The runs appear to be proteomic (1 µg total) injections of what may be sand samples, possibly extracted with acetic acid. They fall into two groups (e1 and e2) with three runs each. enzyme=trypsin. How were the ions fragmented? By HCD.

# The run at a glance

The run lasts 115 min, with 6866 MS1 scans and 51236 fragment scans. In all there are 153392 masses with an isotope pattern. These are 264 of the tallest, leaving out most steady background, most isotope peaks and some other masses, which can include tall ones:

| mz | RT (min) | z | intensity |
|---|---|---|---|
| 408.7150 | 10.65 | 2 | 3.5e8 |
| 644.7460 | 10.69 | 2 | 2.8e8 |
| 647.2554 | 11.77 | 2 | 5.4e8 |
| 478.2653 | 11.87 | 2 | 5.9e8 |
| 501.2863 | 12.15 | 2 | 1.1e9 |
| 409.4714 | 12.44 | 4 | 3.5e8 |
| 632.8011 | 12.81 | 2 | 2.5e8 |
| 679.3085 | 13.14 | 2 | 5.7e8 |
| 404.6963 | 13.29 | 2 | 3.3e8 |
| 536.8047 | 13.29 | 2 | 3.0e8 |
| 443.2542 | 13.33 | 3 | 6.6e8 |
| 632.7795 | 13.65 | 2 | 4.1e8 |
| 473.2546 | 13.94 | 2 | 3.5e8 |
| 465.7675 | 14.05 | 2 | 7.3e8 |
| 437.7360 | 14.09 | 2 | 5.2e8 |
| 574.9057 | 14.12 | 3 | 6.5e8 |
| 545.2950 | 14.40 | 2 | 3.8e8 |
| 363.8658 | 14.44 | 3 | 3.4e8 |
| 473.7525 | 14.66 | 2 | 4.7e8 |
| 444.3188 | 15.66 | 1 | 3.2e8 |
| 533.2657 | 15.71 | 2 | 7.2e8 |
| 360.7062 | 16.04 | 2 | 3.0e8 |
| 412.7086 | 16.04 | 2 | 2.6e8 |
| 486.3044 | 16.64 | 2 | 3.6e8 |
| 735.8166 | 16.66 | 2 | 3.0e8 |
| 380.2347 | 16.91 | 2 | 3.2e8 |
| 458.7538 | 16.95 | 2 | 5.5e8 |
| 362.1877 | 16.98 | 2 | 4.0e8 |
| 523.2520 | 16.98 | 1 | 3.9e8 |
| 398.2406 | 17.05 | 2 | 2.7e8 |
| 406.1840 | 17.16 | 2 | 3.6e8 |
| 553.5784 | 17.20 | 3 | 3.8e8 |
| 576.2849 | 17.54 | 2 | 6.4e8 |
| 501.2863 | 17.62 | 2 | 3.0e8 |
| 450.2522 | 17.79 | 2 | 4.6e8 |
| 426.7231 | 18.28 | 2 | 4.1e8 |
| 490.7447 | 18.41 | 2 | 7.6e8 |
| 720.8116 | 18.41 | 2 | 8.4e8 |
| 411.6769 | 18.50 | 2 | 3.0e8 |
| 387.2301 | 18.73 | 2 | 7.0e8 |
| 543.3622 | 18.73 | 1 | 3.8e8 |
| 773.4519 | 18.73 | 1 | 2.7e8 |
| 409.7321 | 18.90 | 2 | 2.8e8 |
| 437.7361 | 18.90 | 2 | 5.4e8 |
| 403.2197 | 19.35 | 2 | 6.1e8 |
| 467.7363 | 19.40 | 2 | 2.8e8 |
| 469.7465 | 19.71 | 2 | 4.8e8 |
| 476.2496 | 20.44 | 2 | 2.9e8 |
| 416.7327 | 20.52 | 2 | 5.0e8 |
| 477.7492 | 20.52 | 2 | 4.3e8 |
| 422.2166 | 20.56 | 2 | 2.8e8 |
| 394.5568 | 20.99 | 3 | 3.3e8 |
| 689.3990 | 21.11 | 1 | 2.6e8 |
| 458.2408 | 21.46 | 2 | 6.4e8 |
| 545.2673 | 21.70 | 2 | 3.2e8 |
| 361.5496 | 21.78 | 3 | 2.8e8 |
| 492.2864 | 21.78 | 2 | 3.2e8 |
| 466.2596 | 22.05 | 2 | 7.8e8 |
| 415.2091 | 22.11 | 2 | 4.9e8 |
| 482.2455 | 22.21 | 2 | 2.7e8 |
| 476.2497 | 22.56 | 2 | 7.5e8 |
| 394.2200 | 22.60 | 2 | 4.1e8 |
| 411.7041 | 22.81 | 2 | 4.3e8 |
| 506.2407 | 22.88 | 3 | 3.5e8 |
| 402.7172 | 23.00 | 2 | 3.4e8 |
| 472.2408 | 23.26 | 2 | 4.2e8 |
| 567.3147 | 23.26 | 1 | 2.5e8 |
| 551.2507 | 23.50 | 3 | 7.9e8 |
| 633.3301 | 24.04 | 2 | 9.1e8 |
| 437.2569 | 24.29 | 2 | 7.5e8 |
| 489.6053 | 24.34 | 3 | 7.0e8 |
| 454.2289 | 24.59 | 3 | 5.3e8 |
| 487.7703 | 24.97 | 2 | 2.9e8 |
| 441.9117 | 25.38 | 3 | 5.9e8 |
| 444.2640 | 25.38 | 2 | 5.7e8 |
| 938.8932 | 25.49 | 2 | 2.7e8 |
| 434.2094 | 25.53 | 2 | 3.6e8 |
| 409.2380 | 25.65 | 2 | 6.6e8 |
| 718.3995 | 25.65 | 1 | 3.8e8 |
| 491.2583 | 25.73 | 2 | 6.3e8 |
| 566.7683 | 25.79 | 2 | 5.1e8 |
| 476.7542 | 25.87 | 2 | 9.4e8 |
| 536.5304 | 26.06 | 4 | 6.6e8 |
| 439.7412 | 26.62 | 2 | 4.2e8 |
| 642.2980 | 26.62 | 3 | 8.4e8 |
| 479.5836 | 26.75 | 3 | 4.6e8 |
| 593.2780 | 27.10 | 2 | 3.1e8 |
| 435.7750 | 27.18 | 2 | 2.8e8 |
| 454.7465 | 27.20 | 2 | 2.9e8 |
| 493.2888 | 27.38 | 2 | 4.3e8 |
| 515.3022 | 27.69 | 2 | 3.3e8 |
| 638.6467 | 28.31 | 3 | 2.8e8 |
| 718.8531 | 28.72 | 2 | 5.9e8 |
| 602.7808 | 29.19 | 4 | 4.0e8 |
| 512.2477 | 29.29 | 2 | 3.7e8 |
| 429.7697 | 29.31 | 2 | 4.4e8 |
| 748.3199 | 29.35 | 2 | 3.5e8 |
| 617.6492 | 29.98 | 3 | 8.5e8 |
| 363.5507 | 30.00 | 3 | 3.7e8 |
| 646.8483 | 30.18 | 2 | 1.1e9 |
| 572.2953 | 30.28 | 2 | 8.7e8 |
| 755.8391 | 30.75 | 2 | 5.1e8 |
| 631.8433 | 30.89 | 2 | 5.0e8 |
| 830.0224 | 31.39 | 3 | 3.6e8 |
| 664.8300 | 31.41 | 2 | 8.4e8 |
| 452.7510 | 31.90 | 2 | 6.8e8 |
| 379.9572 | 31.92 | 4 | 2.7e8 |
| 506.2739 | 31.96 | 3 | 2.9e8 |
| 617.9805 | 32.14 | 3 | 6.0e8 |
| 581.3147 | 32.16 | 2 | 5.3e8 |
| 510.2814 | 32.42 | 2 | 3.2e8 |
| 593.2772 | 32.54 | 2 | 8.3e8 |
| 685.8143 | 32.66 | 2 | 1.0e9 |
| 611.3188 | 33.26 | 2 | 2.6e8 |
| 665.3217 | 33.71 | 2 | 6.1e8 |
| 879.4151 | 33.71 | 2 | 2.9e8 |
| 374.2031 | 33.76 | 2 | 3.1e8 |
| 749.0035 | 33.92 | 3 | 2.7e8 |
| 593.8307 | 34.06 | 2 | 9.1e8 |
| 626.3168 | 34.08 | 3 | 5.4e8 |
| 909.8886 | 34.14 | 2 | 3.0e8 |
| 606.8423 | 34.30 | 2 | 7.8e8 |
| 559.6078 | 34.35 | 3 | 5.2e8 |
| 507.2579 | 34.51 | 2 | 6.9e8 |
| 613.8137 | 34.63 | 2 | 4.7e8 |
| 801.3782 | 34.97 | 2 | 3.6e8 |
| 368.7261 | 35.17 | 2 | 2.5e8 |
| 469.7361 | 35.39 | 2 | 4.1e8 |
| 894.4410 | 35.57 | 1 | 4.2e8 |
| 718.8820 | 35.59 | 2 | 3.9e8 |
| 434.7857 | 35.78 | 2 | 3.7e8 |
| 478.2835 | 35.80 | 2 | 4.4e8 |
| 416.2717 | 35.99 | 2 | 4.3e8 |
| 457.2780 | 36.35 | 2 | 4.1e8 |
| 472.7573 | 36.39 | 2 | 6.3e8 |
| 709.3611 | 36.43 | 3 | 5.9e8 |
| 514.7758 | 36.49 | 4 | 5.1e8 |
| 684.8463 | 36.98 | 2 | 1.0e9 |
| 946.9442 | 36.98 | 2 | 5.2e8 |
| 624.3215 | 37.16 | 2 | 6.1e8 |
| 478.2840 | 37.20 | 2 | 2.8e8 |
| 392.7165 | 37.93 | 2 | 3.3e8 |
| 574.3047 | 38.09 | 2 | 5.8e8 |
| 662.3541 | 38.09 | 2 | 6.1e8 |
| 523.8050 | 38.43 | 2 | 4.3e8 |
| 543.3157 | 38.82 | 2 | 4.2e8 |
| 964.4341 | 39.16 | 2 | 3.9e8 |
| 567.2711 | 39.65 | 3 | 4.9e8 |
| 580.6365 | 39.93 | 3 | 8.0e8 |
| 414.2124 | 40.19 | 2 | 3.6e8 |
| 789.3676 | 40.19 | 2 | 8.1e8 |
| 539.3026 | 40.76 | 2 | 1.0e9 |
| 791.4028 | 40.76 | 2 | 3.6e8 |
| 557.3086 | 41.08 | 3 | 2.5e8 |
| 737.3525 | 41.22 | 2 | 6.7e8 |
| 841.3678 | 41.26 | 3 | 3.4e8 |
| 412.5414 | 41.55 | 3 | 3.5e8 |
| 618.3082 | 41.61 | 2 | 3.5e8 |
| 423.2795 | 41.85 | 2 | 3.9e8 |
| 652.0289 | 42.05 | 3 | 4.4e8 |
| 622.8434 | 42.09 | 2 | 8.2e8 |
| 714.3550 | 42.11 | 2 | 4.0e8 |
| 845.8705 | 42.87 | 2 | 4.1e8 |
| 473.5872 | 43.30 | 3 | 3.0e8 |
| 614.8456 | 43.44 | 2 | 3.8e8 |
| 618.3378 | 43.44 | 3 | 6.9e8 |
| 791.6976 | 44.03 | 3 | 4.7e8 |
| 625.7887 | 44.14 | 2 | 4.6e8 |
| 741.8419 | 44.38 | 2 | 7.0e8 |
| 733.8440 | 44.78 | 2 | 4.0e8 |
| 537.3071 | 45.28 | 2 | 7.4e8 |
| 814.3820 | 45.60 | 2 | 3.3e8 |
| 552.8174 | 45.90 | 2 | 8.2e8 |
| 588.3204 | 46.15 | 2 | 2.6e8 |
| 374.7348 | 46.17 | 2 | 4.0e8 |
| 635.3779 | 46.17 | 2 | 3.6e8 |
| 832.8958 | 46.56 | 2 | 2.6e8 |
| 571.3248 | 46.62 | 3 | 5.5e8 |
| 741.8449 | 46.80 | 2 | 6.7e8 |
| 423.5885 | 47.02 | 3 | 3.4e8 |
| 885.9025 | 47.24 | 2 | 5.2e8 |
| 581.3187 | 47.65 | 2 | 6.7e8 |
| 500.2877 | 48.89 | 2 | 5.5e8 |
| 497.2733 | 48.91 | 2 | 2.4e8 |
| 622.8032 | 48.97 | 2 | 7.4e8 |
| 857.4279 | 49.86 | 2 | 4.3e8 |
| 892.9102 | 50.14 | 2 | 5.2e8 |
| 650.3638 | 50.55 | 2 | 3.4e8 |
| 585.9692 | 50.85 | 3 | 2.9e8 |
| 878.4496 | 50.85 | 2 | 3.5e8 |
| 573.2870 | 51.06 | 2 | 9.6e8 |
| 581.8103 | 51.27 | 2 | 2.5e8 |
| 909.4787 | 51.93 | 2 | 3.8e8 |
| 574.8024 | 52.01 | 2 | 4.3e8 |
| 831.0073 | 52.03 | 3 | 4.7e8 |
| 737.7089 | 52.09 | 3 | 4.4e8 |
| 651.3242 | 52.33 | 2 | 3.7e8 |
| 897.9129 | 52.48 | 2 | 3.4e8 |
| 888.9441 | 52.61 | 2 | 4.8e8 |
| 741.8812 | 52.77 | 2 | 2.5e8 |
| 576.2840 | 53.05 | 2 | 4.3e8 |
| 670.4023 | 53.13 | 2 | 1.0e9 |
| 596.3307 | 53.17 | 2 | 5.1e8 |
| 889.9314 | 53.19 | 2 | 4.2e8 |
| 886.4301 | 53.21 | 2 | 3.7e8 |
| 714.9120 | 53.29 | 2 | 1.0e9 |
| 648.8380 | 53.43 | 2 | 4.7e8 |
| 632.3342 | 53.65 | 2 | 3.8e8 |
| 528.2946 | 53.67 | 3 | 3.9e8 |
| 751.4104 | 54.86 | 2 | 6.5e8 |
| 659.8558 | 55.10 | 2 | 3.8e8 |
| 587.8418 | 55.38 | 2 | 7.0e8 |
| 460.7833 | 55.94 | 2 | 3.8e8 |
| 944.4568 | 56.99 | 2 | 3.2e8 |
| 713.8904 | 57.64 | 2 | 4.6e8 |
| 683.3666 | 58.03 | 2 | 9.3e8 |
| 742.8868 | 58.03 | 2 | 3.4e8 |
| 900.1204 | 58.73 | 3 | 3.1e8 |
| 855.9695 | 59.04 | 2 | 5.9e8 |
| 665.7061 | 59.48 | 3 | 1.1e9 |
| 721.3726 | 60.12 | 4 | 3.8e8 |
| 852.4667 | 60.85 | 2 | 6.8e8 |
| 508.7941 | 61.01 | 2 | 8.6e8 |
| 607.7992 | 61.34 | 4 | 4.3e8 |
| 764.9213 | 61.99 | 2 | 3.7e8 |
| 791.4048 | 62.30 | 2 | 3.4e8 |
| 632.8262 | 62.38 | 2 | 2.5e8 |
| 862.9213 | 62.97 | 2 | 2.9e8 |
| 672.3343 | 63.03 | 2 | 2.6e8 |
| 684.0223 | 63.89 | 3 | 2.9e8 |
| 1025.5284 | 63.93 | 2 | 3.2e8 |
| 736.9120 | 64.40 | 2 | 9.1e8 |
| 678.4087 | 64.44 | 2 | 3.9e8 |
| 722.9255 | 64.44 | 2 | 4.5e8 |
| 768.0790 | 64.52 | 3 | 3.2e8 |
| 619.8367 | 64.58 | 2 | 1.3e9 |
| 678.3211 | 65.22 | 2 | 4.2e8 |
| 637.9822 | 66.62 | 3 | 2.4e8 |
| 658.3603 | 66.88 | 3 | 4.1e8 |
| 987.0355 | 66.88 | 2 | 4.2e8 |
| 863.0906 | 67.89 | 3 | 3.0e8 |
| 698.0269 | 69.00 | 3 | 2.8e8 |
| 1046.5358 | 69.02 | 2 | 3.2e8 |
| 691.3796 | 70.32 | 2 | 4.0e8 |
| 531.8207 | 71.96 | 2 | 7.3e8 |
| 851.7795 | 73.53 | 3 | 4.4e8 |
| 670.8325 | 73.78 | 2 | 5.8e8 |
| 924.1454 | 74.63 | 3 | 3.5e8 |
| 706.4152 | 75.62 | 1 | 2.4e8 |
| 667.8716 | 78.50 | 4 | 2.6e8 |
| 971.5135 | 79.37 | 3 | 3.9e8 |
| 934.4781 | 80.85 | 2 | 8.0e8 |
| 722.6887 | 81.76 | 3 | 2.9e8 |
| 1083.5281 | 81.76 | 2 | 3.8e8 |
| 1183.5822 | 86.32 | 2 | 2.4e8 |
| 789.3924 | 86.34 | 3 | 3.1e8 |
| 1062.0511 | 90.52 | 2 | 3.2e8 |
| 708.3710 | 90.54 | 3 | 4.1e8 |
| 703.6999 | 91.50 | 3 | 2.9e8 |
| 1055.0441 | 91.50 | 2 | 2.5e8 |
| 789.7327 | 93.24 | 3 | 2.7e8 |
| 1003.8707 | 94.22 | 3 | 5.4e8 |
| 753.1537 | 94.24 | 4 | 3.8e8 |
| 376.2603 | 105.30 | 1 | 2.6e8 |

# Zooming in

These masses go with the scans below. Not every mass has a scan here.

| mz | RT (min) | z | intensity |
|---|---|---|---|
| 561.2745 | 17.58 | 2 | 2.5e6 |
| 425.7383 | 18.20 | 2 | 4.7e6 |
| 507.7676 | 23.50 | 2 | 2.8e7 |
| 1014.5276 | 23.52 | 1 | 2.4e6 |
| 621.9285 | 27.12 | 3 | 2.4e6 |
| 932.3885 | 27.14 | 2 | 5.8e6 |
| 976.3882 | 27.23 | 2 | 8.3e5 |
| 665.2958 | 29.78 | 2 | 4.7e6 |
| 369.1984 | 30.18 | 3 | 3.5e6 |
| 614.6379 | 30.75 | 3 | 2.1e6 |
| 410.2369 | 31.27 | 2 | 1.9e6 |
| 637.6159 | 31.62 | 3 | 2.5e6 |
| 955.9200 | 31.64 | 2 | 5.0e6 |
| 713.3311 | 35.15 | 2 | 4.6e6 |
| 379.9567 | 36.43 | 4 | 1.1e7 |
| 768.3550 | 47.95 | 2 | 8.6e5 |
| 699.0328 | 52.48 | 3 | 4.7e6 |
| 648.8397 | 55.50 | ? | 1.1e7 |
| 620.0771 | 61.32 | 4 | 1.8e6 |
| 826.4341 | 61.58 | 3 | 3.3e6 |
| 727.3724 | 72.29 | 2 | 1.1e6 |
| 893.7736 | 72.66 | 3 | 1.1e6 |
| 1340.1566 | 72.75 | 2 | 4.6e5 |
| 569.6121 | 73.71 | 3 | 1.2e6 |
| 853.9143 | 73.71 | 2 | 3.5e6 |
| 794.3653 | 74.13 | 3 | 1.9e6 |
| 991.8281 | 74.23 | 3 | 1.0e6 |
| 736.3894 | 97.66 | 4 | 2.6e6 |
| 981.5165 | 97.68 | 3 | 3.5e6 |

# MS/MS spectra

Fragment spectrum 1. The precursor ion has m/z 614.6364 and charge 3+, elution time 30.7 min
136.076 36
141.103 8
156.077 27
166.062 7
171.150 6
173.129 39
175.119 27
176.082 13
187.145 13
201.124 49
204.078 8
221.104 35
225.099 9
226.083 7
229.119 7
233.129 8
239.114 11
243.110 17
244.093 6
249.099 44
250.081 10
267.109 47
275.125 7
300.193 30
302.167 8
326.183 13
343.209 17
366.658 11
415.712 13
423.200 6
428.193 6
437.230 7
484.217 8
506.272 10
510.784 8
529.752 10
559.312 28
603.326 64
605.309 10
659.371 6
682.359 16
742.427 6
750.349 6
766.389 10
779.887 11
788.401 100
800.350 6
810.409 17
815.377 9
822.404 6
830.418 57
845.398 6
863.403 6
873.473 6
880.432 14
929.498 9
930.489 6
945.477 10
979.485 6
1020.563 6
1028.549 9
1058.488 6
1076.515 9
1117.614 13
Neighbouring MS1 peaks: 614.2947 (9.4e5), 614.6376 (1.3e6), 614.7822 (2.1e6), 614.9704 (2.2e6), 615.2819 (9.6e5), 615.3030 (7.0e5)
Peak assignments: 136.076 -> imm(Y) | 175.119 -> y1 | 201.124 -> internal DL-CO | 229.119 -> internal DL | 239.114 -> a2 | 249.099 -> b2-H2O | 267.109 -> b2 | 302.167 -> y5²⁺ | 326.183 -> y3-NH3 | 343.209 -> y3 | 366.658 -> b6-H2O²⁺ | 423.200 -> b7-H2O²⁺ | 484.217 -> internal PDRD | 506.272 -> y4 | 529.752 -> b9-H2O²⁺ | 603.326 -> y5 | 682.359 -> y11²⁺ | 750.349 -> b12²⁺ | 766.389 -> y6 | 779.887 -> y13-NH3²⁺ | 788.401 -> y13²⁺ | 845.398 -> b7-H2O | 863.403 -> b7 | 880.432 -> y7 | 1076.515 -> b9
Likeliest peptide: EHPDRDLVNYPYPAR
Confidence: 0.99

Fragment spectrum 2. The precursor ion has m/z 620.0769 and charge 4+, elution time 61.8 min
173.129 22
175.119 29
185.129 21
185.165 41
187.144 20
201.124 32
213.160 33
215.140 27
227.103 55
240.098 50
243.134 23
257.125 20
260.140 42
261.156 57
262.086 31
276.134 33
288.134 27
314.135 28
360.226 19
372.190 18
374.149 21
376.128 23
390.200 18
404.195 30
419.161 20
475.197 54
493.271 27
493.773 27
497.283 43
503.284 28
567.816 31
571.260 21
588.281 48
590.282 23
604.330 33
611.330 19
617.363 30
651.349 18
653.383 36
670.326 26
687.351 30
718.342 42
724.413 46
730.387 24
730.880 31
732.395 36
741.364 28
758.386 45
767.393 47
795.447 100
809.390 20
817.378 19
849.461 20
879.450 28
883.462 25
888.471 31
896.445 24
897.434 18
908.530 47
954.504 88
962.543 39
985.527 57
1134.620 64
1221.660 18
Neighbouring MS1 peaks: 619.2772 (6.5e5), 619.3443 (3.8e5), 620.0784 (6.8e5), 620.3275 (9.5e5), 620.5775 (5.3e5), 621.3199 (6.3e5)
Peak assignments: 185.129 -> internal AL | 185.165 -> internal VL-CO | 213.160 -> internal VL | 215.140 -> internal LE-CO | 227.103 -> internal PE | 243.134 -> internal LE | 257.125 -> internal QQ | 261.156 -> y2 | 262.086 -> b2 | 314.135 -> internal SPE | 360.226 -> y3 | 374.149 -> internal C(cam)NV | 376.128 -> b3 | 475.197 -> b4 | 497.283 -> y4 | 567.816 -> y11²⁺ | 571.260 -> b5-NH3 | 588.281 -> b5 | 611.330 -> y12²⁺ | 670.326 -> b6-NH3 | 687.351 -> b6 | 724.413 -> y7 | 730.387 -> y14-H2O²⁺ | 730.880 -> y14-NH3²⁺ | 741.364 -> b7-NH3 | 758.386 -> b7 | 795.447 -> y8 | 908.530 -> y9 | 1134.620 -> y11 | 1221.660 -> y12
Likeliest peptide: TC(cam)NVLVALEQQSPEIAAGVHVNK
Confidence: 0.99

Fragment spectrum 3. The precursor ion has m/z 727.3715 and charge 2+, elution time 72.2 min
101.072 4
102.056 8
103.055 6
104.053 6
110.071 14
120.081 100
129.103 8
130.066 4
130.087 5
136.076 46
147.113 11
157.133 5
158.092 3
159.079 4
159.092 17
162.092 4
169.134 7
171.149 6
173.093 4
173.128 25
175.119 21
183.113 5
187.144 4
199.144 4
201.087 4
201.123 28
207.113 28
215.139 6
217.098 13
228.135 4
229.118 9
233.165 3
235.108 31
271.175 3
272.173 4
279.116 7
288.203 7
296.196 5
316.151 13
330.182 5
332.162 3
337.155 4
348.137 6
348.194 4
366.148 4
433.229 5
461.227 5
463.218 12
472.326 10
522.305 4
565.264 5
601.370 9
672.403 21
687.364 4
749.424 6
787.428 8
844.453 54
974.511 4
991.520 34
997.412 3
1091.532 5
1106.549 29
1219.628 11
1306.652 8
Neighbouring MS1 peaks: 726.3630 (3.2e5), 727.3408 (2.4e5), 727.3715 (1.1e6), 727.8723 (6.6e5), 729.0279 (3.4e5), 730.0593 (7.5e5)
Peak assignments: 102.056 -> imm(E) | 120.081 -> imm(F) | 158.092 -> y1-NH3 | 173.093 -> internal AE-CO | 173.128 -> internal SL-CO | 175.119 -> y1 | 183.113 -> internal SL-H2O | 201.087 -> internal AE | 201.123 -> internal SL | 207.113 -> a2 | 217.098 -> b2-H2O | 229.118 -> internal LD | 235.108 -> b2 | 271.175 -> y2-NH3 | 288.203 -> y2 | 316.151 -> internal SLD | 330.182 -> b3-H2O | 348.194 -> b3 | 463.218 -> b4 | 472.326 -> y4 | 601.370 -> y5 | 672.403 -> y6 | 787.428 -> y7 | 844.453 -> y8 | 991.520 -> y9 | 1106.549 -> y10 | 1219.628 -> y11 | 1306.652 -> y12
Likeliest peptide: FSLDFGDAEAIIR
Confidence: 0.99

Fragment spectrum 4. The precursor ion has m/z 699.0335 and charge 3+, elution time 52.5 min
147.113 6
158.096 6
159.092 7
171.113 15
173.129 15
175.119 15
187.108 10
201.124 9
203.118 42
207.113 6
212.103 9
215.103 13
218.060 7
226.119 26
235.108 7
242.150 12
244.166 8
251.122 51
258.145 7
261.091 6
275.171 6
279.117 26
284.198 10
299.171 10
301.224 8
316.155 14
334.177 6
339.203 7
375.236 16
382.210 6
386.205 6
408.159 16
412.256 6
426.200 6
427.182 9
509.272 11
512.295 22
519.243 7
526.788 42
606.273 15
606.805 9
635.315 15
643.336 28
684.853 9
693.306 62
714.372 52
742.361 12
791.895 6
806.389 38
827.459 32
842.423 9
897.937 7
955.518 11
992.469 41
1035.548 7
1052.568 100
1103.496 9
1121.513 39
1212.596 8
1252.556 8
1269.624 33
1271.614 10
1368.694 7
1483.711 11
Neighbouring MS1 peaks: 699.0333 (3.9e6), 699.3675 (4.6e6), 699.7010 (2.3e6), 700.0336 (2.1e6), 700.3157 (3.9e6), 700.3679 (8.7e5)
Peak assignments: 171.113 -> b2 | 173.129 -> internal TV-CO | 175.119 -> y1 | 187.108 -> internal VD-CO | 201.124 -> internal TV | 215.103 -> internal VD | 218.060 -> internal GC(cam) | 226.119 -> internal PQ | 242.150 -> internal LQ | 284.198 -> b3 | 299.171 -> internal GLQ | 339.203 -> internal PQL | 375.236 -> y3 | 412.256 -> b4 | 512.295 -> y4 | 526.788 -> y9²⁺ | 606.805 -> y10²⁺ | 635.315 -> y11²⁺ | 643.336 -> y5 | 684.853 -> y12²⁺ | 714.372 -> y6 | 742.361 -> y13²⁺ | 791.895 -> y14²⁺ | 827.459 -> y7 | 842.423 -> y15²⁺ | 897.937 -> y16-NH3²⁺ | 955.518 -> y8 | 1035.548 -> y9-NH3 | 1052.568 -> y9 | 1212.596 -> y10 | 1269.624 -> y11 | 1368.694 -> y12 | 1483.711 -> y13
Likeliest peptide: LGLQTVDVGC(cam)PQLAMHSIR
Confidence: 0.99

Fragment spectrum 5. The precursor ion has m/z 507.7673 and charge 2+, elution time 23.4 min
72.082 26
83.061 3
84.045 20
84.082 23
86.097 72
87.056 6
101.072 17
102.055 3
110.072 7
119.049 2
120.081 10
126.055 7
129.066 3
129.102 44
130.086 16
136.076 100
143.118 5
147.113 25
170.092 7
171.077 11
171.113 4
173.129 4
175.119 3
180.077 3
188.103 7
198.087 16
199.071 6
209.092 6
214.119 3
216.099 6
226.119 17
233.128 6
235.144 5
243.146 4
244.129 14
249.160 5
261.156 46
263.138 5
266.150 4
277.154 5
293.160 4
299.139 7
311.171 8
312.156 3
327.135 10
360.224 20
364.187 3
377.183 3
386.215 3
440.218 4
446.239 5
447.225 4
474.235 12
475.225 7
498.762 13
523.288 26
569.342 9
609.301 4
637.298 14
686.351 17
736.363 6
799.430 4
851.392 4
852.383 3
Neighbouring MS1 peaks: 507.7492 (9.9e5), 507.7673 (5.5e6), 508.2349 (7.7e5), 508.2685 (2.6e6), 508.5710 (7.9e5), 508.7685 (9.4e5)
Peak assignments: 72.082 -> imm(V) | 84.045 -> imm(Q-NH3) | 84.082 -> imm(K-NH3) | 86.097 -> imm(L/I) | 87.056 -> imm(N) | 101.072 -> a1 | 129.102 -> y1-H2O | 130.086 -> y1-NH3 | 136.076 -> imm(Y) | 147.113 -> y1 | 188.103 -> a2 | 198.087 -> b2-H2O | 199.071 -> b2-NH3 | 214.119 -> internal VN | 216.099 -> b2 | 235.144 -> internal YV-CO | 243.146 -> y2-H2O | 244.129 -> y2-NH3 | 249.160 -> internal LY-CO | 261.156 -> y2 | 263.138 -> internal YV | 277.154 -> internal LY | 299.139 -> internal YY-CO | 311.171 -> b3-H2O | 312.156 -> b3-NH3 | 327.135 -> internal YY | 360.224 -> y3 | 364.187 -> internal SLY | 377.183 -> internal YVN | 440.218 -> internal LYY | 474.235 -> b4-H2O | 498.762 -> precursor-H2O²⁺ | 523.288 -> y4 | 637.298 -> b5-H2O | 686.351 -> y5 | 736.363 -> b6-H2O | 799.430 -> y6 | 851.392 -> b7-NH3
Likeliest peptide: QSLYYVNK
Confidence: 0.99

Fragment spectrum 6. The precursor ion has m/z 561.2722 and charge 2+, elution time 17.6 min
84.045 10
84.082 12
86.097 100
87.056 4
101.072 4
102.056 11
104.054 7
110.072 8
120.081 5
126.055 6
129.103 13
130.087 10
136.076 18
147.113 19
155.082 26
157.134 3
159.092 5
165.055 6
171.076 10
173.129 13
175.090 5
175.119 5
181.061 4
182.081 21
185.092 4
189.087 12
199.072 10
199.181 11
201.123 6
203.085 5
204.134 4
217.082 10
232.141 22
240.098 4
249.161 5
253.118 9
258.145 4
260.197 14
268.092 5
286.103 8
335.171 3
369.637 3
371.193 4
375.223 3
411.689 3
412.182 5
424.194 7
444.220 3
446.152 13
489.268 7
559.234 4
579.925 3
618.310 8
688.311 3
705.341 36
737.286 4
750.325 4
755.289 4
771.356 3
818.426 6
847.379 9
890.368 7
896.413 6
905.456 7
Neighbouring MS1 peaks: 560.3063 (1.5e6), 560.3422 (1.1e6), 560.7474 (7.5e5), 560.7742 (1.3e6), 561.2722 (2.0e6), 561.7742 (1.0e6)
Peak assignments: 84.045 -> imm(E-H2O) | 84.082 -> imm(K-NH3) | 86.097 -> imm(L/I) | 87.056 -> imm(N) | 102.056 -> a1 | 129.103 -> y1-H2O | 130.087 -> y1-NH3 | 147.113 -> y1 | 173.129 -> internal SL-CO | 189.087 -> a2 | 199.072 -> b2-H2O | 201.123 -> internal SL | 217.082 -> b2 | 260.197 -> y2 | 286.103 -> b3-H2O | 375.223 -> y3 | 446.152 -> internal SEND | 489.268 -> y4 | 618.310 -> y5 | 688.311 -> y6-NH3 | 705.341 -> y6 | 818.426 -> y7 | 905.456 -> y8
Likeliest peptide: ESSLSENDIK
Confidence: 0.99

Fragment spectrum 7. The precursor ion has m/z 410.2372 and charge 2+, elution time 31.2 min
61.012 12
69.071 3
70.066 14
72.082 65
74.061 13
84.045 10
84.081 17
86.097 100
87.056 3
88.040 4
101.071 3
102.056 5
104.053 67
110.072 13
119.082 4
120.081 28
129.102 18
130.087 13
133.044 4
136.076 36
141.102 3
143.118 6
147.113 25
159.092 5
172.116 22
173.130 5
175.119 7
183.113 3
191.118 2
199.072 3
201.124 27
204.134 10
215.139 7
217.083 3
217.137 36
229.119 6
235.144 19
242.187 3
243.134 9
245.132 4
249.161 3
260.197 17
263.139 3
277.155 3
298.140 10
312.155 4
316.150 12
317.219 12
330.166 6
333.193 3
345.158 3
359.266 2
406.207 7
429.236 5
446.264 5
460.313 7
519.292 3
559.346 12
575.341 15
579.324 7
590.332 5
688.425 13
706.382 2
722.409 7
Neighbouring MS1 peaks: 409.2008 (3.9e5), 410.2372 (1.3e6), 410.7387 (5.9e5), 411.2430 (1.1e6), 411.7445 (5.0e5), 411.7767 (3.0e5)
Peak assignments: 72.082 -> imm(V) | 74.061 -> imm(T) | 84.081 -> imm(K-NH3) | 86.097 -> imm(L/I) | 88.040 -> imm(D) | 104.053 -> imm(M) | 129.102 -> y1-H2O | 130.087 -> y1-NH3 | 147.113 -> y1 | 173.130 -> internal TV-CO | 183.113 -> internal TV-H2O | 199.072 -> internal DT-H2O | 201.124 -> internal TV | 217.083 -> internal DT | 217.137 -> a2 | 229.119 -> internal LD | 242.187 -> y2-H2O | 245.132 -> b2 | 260.197 -> y2 | 298.140 -> internal DTV-H2O | 312.155 -> internal LDT-H2O | 316.150 -> internal DTV | 330.166 -> internal LDT | 359.266 -> y3 | 429.236 -> internal LDTV | 460.313 -> y4 | 575.341 -> y5 | 688.425 -> y6
Likeliest peptide: MLDTVLK
Confidence: 0.99

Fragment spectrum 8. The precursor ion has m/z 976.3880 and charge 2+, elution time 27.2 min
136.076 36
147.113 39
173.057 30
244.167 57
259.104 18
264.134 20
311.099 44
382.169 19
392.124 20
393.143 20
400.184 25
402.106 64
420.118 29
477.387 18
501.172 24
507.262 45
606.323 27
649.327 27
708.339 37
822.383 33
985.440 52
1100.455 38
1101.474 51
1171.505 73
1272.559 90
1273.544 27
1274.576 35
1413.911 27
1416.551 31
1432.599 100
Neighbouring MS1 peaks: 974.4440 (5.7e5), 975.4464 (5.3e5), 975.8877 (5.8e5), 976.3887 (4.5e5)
Peak assignments: 136.076 -> imm(Y) | 147.113 -> y1 | 173.057 -> b2 | 392.124 -> a4 | 393.143 -> internal DYN | 402.106 -> b4-H2O | 420.118 -> b4 | 501.172 -> b5-H2O | 507.262 -> y4 | 708.339 -> y6 | 822.383 -> y7 | 985.440 -> y8 | 1100.455 -> y9 | 1171.505 -> y10 | 1272.559 -> y11 | 1432.599 -> y12
Likeliest peptide: DGSC(cam)VC(cam)TADYNSNSC(cam)LK at M+1
Confidence: 0.99

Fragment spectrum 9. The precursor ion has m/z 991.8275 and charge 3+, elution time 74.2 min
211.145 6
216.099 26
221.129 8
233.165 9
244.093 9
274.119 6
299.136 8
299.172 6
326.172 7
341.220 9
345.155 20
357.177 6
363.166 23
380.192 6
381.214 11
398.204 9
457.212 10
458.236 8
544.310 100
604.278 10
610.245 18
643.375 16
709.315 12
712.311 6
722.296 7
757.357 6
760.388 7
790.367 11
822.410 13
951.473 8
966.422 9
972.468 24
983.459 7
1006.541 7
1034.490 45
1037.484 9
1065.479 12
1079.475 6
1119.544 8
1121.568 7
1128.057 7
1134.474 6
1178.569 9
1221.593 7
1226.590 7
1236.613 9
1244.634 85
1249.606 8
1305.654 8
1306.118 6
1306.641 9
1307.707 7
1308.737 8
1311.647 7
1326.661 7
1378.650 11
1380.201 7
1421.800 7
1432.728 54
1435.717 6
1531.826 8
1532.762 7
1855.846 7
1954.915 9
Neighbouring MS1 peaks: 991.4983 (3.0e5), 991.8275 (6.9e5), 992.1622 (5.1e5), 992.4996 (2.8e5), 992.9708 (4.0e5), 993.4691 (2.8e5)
Peak assignments: 216.099 -> b2 | 299.136 -> internal PNS | 345.155 -> b3-H2O | 357.177 -> internal INE | 363.166 -> b3 | 398.204 -> internal VPNS | 458.236 -> b4-H2O | 544.310 -> y5 | 643.375 -> y6 | 1006.541 -> y9 | 1121.568 -> y10 | 1236.613 -> y11 | 1305.654 -> y23²⁺ | 1311.647 -> b23-H2O²⁺ | 1432.728 -> y13 | 1531.826 -> y14
Likeliest peptide: NTFINELVEDEHVPVDDSYLVPNSVK at M+1
Confidence: 0.90

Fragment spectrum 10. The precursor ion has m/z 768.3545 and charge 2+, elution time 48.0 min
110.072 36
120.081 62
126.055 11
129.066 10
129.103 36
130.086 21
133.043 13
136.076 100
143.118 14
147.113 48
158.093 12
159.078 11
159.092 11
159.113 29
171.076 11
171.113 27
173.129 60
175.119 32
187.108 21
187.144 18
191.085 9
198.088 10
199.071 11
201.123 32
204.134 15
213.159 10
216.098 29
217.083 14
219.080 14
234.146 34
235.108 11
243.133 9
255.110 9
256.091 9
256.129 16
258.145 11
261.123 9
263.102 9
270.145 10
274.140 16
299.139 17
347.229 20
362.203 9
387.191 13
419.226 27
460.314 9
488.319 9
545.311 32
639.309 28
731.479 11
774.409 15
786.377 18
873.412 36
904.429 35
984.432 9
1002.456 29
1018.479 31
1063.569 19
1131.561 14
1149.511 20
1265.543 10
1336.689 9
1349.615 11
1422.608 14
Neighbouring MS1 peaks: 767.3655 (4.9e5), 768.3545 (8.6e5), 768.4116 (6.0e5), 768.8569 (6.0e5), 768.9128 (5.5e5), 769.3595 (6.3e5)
Peak assignments: 120.081 -> imm(F) | 129.103 -> y1-H2O | 130.086 -> y1-NH3 | 136.076 -> imm(Y) | 143.118 -> a2 | 147.113 -> y1 | 171.113 -> b2 | 187.108 -> y2-NH3 | 198.088 -> internal GGT-H2O | 204.134 -> y2 | 216.098 -> internal GGT | 362.203 -> y4 | 387.191 -> b4 | 419.226 -> y5 | 639.309 -> y7 | 786.377 -> y8 | 873.412 -> y9 | 984.432 -> y10-H2O | 1002.456 -> y10 | 1149.511 -> y11 | 1422.608 -> y14
Likeliest peptide: IGTDFESFGYGGTGK
Confidence: 0.99
Probable second peptide in the scan: SVSMLDENGDILSR, charge 2, m/z 768.38; its peaks: 175.119 -> y1 | 274.140 -> b3 | 488.319 -> y4 | 774.409 -> y7 | 1018.479 -> y9 | 1131.561 -> y10

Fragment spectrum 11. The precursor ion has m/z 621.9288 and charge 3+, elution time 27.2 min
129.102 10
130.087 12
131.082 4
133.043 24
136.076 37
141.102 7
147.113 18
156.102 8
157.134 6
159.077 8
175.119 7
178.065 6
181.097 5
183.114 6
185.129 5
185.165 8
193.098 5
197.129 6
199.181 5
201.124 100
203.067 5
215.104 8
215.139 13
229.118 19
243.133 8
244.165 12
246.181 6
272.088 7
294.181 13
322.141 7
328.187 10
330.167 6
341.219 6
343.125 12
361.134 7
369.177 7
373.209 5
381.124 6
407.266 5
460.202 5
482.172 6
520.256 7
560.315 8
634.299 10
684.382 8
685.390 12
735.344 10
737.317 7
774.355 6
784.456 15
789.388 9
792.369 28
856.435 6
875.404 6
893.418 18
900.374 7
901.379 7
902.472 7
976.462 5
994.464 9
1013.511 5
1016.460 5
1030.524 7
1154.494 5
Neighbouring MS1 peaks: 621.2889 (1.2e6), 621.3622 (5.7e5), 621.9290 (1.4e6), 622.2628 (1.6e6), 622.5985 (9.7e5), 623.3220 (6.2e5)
Peak assignments: 129.102 -> y1-H2O | 130.087 -> y1-NH3 | 131.082 -> internal TG-CO | 133.043 -> imm(C(cam)) | 136.076 -> imm(Y) | 147.113 -> y1 | 159.077 -> internal TG | 197.129 -> internal IT-H2O | 201.124 -> a2 | 215.139 -> internal IT | 229.118 -> b2 | 246.181 -> y2 | 322.141 -> internal TGY | 330.167 -> b3 | 369.177 -> b4-H2O | 381.124 -> internal GYC(cam) | 482.172 -> internal TGYC(cam) | 520.256 -> y4 | 634.299 -> y5 | 735.344 -> y6 | 774.355 -> y7-H2O | 792.369 -> y7 | 875.404 -> y8-H2O | 893.418 -> y8 | 976.462 -> y9-H2O | 994.464 -> y9 | 1154.494 -> y10
Likeliest peptide: DITGYC(cam)C(cam)TTGTNC(cam)NVK
Confidence: 0.99

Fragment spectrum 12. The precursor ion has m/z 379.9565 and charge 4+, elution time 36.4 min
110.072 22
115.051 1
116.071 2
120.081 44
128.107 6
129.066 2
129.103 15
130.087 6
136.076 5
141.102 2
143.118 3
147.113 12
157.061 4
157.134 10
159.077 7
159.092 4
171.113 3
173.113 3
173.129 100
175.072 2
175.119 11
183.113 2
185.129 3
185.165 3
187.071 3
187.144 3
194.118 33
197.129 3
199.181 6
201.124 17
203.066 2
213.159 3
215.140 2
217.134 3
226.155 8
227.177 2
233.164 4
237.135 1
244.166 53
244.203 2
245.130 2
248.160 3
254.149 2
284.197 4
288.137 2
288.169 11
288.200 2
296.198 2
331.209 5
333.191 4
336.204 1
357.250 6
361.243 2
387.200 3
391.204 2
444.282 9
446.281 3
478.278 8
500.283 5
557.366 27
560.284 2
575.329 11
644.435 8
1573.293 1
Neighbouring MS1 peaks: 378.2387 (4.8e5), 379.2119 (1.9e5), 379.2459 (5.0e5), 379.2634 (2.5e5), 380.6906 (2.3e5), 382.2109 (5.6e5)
Peak assignments: 110.072 -> imm(H) | 120.081 -> imm(F) | 129.103 -> y1-H2O | 130.087 -> y1-NH3 | 147.113 -> y1 | 171.113 -> y3²⁺ | 226.155 -> y2-H2O | 244.166 -> y2 | 288.169 -> y5²⁺ | 333.191 -> a3 | 478.278 -> y4 | 575.329 -> y5
Likeliest peptide: NVFGANEIPPHPPK
Confidence: 0.90

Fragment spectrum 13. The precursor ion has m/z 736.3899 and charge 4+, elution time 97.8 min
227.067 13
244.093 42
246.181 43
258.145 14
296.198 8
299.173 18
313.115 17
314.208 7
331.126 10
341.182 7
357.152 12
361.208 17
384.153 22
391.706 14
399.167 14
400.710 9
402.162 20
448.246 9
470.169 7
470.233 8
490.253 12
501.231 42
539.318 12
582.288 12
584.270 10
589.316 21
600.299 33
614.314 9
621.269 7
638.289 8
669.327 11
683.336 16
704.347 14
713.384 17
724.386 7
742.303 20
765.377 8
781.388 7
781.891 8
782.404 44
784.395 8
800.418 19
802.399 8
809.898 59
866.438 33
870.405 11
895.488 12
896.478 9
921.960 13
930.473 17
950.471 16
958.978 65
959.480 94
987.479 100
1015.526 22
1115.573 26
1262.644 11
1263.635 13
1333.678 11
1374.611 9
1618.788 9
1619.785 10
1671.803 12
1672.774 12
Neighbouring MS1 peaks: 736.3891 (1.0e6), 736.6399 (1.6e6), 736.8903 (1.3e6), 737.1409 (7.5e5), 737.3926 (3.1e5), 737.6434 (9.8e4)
Peak assignments: 227.067 -> b2-NH3 | 244.093 -> b2 | 246.181 -> y2 | 258.145 -> internal SAV | 296.198 -> internal LSL-H2O | 299.173 -> internal LGQ | 313.115 -> b3-H2O | 314.208 -> internal LSL | 331.126 -> b3 | 357.152 -> internal GNNA | 361.208 -> y3 | 384.153 -> b4-H2O | 399.167 -> internal PWD | 402.162 -> b4 | 490.253 -> y4 | 501.231 -> b5 | 582.288 -> b6-H2O | 589.316 -> y5 | 600.299 -> b6 | 704.347 -> y6 | 713.384 -> b7 | 742.303 -> internal PWDVED | 781.388 -> y13²⁺ | 781.891 -> y13²⁺ iso1 | 782.404 -> b8-H2O | 800.418 -> b8 | 809.898 -> y14²⁺ | 866.438 -> y15²⁺ | 895.488 -> b9-H2O | 896.478 -> b9-NH3 | 921.960 -> y16-NH3²⁺ | 930.473 -> y16²⁺ | 950.471 -> y17-NH3²⁺ | 958.978 -> y17²⁺ | 959.480 -> y17²⁺ iso1 | 987.479 -> y8 | 1015.526 -> y18²⁺ | 1115.573 -> y9 | 1262.644 -> y10 | 1333.678 -> y11 | 1618.788 -> y14 | 1619.785 -> y14 iso1
Likeliest peptide: DQSAVVLSLLGQLGNNAFKPWDVEDVK
Confidence: 0.99

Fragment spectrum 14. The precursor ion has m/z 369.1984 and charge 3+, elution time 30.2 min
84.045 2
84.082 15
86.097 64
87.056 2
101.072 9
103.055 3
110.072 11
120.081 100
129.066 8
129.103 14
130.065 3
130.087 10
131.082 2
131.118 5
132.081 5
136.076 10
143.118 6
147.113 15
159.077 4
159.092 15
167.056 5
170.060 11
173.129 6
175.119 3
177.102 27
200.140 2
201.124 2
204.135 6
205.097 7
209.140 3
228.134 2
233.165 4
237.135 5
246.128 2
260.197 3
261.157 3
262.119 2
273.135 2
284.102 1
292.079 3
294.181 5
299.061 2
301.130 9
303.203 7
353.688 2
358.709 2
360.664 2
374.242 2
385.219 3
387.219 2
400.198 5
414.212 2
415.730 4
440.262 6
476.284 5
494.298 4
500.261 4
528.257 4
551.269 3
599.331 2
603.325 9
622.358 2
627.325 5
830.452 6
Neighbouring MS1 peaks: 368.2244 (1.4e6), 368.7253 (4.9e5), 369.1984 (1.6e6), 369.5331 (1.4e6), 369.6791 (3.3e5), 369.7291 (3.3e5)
Peak assignments: 84.082 -> imm(K-NH3) | 86.097 -> imm(L/I) | 101.072 -> a2 | 110.072 -> imm(H) | 120.081 -> imm(F) | 129.066 -> b2 | 129.103 -> y1-H2O | 130.087 -> y1-NH3 | 136.076 -> imm(Y) | 147.113 -> y1 | 177.102 -> internal GF-CO | 204.135 -> y2 | 205.097 -> internal GF | 209.140 -> internal HV-CO | 228.134 -> internal GGI | 237.135 -> internal HV | 262.119 -> internal GFG | 273.135 -> internal YH-CO | 301.130 -> internal YH | 303.203 -> y3 | 358.709 -> y6²⁺ | 387.219 -> y7²⁺ | 400.198 -> internal YHV | 414.212 -> internal IYH | 415.730 -> y8²⁺ | 440.262 -> y4 | 603.325 -> y5 | 830.452 -> y8
Likeliest peptide: AGFGGIYHVGK
Confidence: 0.99

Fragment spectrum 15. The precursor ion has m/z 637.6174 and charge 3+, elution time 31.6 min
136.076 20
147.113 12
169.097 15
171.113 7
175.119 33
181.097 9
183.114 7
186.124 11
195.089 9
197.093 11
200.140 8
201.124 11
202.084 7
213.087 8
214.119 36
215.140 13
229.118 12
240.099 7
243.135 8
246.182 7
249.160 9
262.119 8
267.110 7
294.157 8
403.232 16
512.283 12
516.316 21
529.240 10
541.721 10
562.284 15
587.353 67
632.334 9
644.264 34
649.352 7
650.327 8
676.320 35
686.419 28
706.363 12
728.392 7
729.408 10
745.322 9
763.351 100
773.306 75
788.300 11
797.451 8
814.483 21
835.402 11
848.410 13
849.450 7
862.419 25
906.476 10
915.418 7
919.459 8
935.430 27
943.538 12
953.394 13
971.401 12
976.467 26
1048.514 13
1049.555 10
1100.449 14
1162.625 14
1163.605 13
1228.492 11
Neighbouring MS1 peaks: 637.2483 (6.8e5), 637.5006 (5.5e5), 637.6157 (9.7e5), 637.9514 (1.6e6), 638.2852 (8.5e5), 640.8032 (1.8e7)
Peak assignments: 175.119 -> y1 | 186.124 -> a2 | 197.093 -> b2-NH3 | 214.119 -> b2 | 676.320 -> y5 | 763.351 -> y6 | 788.300 -> b7 | 862.419 -> y7 | 976.467 -> y8
Likeliest peptide: VNDESNEFNVSNC(cam)QVR
Confidence: 0.99

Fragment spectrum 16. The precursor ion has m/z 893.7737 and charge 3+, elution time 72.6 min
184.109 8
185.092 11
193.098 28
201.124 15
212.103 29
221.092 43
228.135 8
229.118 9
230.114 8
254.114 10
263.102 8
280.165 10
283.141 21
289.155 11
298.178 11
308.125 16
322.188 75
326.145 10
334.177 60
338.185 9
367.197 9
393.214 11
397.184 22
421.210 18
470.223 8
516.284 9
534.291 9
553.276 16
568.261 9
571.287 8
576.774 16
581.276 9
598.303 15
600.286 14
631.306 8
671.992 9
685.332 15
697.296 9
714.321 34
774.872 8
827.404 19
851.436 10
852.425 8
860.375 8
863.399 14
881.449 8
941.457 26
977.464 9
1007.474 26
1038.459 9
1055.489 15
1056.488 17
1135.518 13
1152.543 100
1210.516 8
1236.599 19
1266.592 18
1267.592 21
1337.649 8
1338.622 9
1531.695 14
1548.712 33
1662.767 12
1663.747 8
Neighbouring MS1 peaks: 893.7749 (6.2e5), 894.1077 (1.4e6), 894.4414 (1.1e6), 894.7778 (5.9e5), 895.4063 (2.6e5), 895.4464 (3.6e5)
Peak assignments: 184.109 -> internal NP-CO | 185.092 -> internal SP | 193.098 -> a2 | 201.124 -> internal IS | 212.103 -> internal NP | 221.092 -> b2 | 228.135 -> internal NL | 263.102 -> internal DF | 280.165 -> internal ISP-H2O | 283.141 -> internal PNA | 298.178 -> internal ISP | 322.188 -> y2 | 326.145 -> internal NPN | 334.177 -> b3 | 397.184 -> internal NPNA | 516.284 -> b5-H2O | 534.291 -> b5 | 553.276 -> internal PNNLN | 568.261 -> y9-NH3²⁺ | 576.774 -> y9²⁺ | 598.303 -> internal PSLWN | 600.286 -> y4 | 697.296 -> y5-NH3 | 714.321 -> y5 | 774.872 -> y13²⁺ | 827.404 -> y6 | 941.457 -> y7 | 1038.459 -> y8-NH3 | 1055.489 -> y8 | 1056.488 -> y8 iso1 | 1135.518 -> y9-NH3 | 1152.543 -> y9 | 1266.592 -> y10 | 1267.592 -> y10 iso1 | 1531.695 -> y13-NH3 | 1548.712 -> y13 | 1662.767 -> y14
Likeliest peptide: GYIISPSLWNPNANPNNLNYDFR
Confidence: 0.99

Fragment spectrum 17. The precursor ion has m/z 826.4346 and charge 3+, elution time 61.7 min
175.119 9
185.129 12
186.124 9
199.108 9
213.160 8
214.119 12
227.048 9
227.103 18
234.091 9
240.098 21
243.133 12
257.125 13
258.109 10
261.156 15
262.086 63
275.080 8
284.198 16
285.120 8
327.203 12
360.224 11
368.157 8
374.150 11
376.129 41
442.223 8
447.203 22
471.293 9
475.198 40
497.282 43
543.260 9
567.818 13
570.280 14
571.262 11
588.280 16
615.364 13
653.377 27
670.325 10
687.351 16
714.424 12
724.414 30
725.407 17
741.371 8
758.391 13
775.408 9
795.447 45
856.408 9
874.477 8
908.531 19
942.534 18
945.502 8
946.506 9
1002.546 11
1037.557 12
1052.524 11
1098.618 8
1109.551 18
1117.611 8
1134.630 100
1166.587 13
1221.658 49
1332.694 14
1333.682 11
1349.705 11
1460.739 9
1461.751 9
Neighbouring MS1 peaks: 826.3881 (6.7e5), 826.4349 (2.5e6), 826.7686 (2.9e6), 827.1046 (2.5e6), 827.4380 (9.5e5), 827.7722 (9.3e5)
Same neutral mass as scan 2, in a different charge state and at about the same time. Shared peaks include scan 2's y3, y4, y7, y8, y9, y11, y11²⁺ and y12.
Peak assignments: 185.129 -> internal AL | 186.124 -> internal NV-CO | 199.108 -> internal PE-CO | 213.160 -> internal VL | 214.119 -> internal NV | 227.103 -> internal PE | 234.091 -> a2 | 240.098 -> internal EQ-H2O | 243.133 -> internal LE | 257.125 -> internal QQ | 258.109 -> internal EQ | 261.156 -> y2 | 262.086 -> b2 | 275.080 -> internal C(cam)N | 284.198 -> internal LVA | 327.203 -> internal NVL | 360.224 -> y3 | 374.150 -> internal C(cam)NV | 376.129 -> b3 | 447.203 -> a4 | 475.198 -> b4 | 497.282 -> y4 | 567.818 -> y11²⁺ | 571.262 -> b5-NH3 | 588.280 -> b5 | 653.377 -> y6 | 670.325 -> b6-NH3 | 687.351 -> b6 | 724.414 -> y7 | 758.391 -> b7 | 795.447 -> y8 | 908.531 -> y9 | 945.502 -> y18²⁺ | 1117.611 -> y11-NH3 | 1134.630 -> y11 | 1221.658 -> y12 | 1332.694 -> y13-NH3 | 1349.705 -> y13 | 1460.739 -> y14-NH3 | 1461.751 -> y14-NH3 iso1
Likeliest peptide: TC(cam)NVLVALEQQSPEIAAGVHVNK
Confidence: 0.99

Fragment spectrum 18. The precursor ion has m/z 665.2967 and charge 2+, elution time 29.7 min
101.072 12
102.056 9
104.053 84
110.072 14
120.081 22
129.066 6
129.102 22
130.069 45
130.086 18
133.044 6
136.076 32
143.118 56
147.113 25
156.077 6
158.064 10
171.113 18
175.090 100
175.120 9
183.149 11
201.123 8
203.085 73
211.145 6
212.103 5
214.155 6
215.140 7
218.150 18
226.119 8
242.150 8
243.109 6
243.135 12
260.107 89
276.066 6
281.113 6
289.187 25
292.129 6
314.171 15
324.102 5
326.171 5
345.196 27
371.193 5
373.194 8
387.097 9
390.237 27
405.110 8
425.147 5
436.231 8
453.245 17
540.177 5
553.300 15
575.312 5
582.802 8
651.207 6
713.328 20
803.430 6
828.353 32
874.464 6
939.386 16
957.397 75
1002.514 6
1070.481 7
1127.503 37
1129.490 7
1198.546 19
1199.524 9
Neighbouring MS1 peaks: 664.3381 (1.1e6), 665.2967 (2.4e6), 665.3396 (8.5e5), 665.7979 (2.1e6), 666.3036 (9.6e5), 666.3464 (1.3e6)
Peak assignments: 101.072 -> internal AG-CO | 102.056 -> imm(E) | 104.053 -> imm(M) | 129.066 -> internal AG | 129.102 -> y1-H2O | 130.086 -> y1-NH3 | 133.044 -> imm(C(cam)) | 136.076 -> imm(Y) | 143.118 -> internal GI-CO | 147.113 -> y1 | 171.113 -> internal GI | 175.090 -> a2 | 201.123 -> y2-NH3 | 203.085 -> b2 | 215.140 -> internal IE-CO | 218.150 -> y2 | 242.150 -> internal AGI | 243.135 -> internal IE | 260.107 -> b3 | 276.066 -> internal DC(cam) | 289.187 -> y3 | 324.102 -> internal C(cam)Y | 345.196 -> a4 | 371.193 -> internal AGIE | 373.194 -> b4 | 387.097 -> internal EDC(cam)-H2O | 390.237 -> y4 | 405.110 -> internal EDC(cam) | 425.147 -> internal C(cam)YT | 540.177 -> internal DC(cam)YT | 553.300 -> y5 | 713.328 -> y6 | 828.353 -> y7 | 939.386 -> y8-H2O | 957.397 -> y8 | 1070.481 -> y9 | 1127.503 -> y10 | 1198.546 -> y11
Likeliest peptide: MAGIEDC(cam)YTAAK
Confidence: 0.99

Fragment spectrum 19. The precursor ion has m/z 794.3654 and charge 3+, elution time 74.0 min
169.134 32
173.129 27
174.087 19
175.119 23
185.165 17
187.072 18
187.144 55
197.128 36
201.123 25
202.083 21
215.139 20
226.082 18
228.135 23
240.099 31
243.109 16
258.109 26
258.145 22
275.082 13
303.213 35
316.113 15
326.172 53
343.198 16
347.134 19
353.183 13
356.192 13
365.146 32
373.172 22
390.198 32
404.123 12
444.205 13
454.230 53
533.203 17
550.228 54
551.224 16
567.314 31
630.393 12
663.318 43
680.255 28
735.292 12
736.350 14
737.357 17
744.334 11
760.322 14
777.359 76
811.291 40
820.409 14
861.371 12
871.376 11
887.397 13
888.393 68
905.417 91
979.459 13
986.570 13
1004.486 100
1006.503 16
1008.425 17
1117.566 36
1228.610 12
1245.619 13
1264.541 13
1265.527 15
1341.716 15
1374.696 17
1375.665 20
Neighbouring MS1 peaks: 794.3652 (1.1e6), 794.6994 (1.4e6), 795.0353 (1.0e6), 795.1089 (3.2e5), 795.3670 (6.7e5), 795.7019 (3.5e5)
Peak assignments: 169.134 -> internal PV-CO | 174.087 -> a2 | 187.072 -> internal GE | 197.128 -> internal PV | 202.083 -> b2 | 228.135 -> internal VQ | 240.099 -> internal EQ-H2O | 243.109 -> internal QN | 258.109 -> internal EQ | 258.145 -> y2-H2O | 275.082 -> internal C(cam)N | 316.113 -> internal GEE | 326.172 -> internal PVE | 347.134 -> b3-H2O | 356.192 -> internal QNL | 365.146 -> b3 | 373.172 -> y3-NH3 | 390.198 -> y3 | 404.123 -> internal C(cam)NE | 444.205 -> y7-H2O²⁺ | 454.230 -> internal PVEQ | 533.203 -> b5-H2O | 550.228 -> y4 | 567.314 -> internal PVEQL | 663.318 -> y5 | 680.255 -> b6 | 760.322 -> y6-NH3 | 777.359 -> y6 | 811.291 -> b7 | 887.397 -> y7-H2O | 888.393 -> y7-NH3 | 905.417 -> y7 | 1004.486 -> y8 | 1117.566 -> y9 | 1228.610 -> y10-NH3 | 1245.619 -> y10
Likeliest peptide: NSYGEEMPVEQLVQNLC(cam)NEK
Confidence: 0.99

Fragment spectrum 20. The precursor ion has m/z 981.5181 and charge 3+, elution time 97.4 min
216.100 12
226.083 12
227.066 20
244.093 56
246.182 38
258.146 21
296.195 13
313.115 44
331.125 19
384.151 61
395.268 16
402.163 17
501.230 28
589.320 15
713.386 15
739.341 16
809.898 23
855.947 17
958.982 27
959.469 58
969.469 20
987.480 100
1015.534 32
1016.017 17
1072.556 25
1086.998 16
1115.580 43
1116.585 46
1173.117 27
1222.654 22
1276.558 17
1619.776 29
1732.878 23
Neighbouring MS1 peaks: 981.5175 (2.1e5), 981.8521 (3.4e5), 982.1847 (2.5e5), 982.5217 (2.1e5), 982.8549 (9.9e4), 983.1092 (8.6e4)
The same neutral mass as scan 13, at another charge and at about the same time. The peaks in common include that scan's b5, b7, y2, y5, y8, y9, y14²⁺ and y17²⁺.
Peak assignments: 216.100 -> a2 | 226.083 -> b2-H2O | 227.066 -> b2-NH3 | 244.093 -> b2 | 246.182 -> y2 | 258.146 -> internal SAV | 313.115 -> b3-H2O | 331.125 -> b3 | 384.151 -> b4-H2O | 402.163 -> b4 | 501.230 -> b5 | 589.320 -> y5 | 713.386 -> b7 | 809.898 -> y14²⁺ | 958.982 -> y17²⁺ | 969.469 -> y8-H2O | 987.480 -> y8 | 1115.580 -> y9 | 1116.585 -> y9 iso1
Likeliest peptide: DQSAVVLSLLGQLGNNAFKPWDVEDVK
Confidence: 0.90

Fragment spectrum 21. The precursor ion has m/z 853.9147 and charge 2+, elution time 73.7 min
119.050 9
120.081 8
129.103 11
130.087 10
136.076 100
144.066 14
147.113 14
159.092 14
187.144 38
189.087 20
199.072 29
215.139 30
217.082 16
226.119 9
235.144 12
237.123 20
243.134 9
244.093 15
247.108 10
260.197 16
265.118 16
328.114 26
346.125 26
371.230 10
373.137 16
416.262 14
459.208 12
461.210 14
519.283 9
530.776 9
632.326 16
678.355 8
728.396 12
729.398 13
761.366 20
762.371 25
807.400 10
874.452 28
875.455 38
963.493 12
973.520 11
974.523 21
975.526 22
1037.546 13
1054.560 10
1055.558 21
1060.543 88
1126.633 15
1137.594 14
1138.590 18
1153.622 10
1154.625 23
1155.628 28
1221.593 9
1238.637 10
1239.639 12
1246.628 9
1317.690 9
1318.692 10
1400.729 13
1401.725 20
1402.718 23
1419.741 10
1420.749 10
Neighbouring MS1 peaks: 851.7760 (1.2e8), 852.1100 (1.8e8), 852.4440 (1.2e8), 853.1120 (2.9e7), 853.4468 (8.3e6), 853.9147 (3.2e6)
Peak assignments: 120.081 -> imm(F) | 159.092 -> imm(W) | 187.144 -> a2 | 215.139 -> b2 | 416.262 -> y3 | 461.210 -> b4 | 530.776 -> y9²⁺ | 678.355 -> y5 | 807.400 -> y6 | 963.493 -> y8 | 1060.543 -> y9 | 1246.628 -> y10
Likeliest peptide: TLMDWPGVEFDLQR
Confidence: 0.99

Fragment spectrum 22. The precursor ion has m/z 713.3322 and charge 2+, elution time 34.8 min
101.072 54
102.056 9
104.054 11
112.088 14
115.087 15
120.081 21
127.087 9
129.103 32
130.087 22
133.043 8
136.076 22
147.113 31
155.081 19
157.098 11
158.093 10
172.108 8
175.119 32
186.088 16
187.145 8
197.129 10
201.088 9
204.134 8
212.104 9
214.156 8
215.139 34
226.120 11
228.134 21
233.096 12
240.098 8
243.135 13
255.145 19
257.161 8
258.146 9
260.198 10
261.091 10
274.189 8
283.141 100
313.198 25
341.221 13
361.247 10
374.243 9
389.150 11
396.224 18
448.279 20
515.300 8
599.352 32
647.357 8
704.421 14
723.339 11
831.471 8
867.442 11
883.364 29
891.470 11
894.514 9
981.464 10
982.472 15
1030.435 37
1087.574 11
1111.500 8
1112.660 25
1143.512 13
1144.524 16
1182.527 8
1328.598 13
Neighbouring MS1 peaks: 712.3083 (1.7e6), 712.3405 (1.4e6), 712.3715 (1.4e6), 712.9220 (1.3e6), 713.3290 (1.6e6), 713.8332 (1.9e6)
Peak assignments: 101.072 -> imm(Q) | 120.081 -> imm(F) | 127.087 -> a2 | 129.103 -> y1-H2O | 130.087 -> y1-NH3 | 133.043 -> imm(C(cam)) | 147.113 -> y1 | 155.081 -> b2 | 255.145 -> a3 | 260.198 -> y2 | 283.141 -> b3 | 361.247 -> y3 | 396.224 -> b4 | 448.279 -> y4 | 723.339 -> y6 | 883.364 -> y7 | 1030.435 -> y8 | 1143.512 -> y9 | 1144.524 -> y9 iso1 | 1328.598 -> y11
Likeliest peptide: PGQLFC(cam)C(cam)DSTIK
Confidence: 0.99

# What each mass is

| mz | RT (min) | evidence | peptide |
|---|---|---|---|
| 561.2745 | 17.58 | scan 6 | ESSLSENDIK |
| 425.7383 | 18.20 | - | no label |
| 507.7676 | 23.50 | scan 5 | QSLYYVNK |
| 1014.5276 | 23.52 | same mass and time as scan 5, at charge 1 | QSLYYVNK |
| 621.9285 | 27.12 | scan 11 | DITGYC(cam)C(cam)TTGTNC(cam)NVK |
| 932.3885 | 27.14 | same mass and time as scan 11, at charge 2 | DITGYC(cam)C(cam)TTGTNC(cam)NVK |
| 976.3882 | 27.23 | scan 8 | DGSC(cam)VC(cam)TADYNSNSC(cam)LK at M+1 |
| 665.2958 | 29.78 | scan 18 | MAGIEDC(cam)YTAAK |
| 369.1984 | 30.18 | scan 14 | AGFGGIYHVGK |
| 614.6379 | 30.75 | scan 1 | EHPDRDLVNYPYPAR |
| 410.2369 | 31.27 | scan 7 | MLDTVLK |
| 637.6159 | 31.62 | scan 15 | VNDESNEFNVSNC(cam)QVR |
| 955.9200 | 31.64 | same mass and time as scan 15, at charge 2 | VNDESNEFNVSNC(cam)QVR |
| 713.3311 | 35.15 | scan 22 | PGQLFC(cam)C(cam)DSTIK |
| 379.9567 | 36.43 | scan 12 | NVFGANEIPPHPPK |
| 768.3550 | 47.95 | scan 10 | IGTDFESFGYGGTGK |
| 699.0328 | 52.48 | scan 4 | LGLQTVDVGC(cam)PQLAMHSIR |
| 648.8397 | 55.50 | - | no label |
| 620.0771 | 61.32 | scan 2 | TC(cam)NVLVALEQQSPEIAAGVHVNK |
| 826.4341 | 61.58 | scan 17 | TC(cam)NVLVALEQQSPEIAAGVHVNK |
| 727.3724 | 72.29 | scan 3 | FSLDFGDAEAIIR |
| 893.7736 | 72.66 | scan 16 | GYIISPSLWNPNANPNNLNYDFR |
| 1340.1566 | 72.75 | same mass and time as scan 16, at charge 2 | GYIISPSLWNPNANPNNLNYDFR |
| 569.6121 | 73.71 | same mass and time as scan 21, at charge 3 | TLMDWPGVEFDLQR |
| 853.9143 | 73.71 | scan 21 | TLMDWPGVEFDLQR |
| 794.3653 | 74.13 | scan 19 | NSYGEEMPVEQLVQNLC(cam)NEK |
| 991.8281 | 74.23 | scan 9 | NTFINELVEDEHVPVDDSYLVPNSVK at M+1 |
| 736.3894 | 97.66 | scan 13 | DQSAVVLSLLGQLGNNAFKPWDVEDVK |
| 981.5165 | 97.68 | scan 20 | DQSAVVLSLLGQLGNNAFKPWDVEDVK |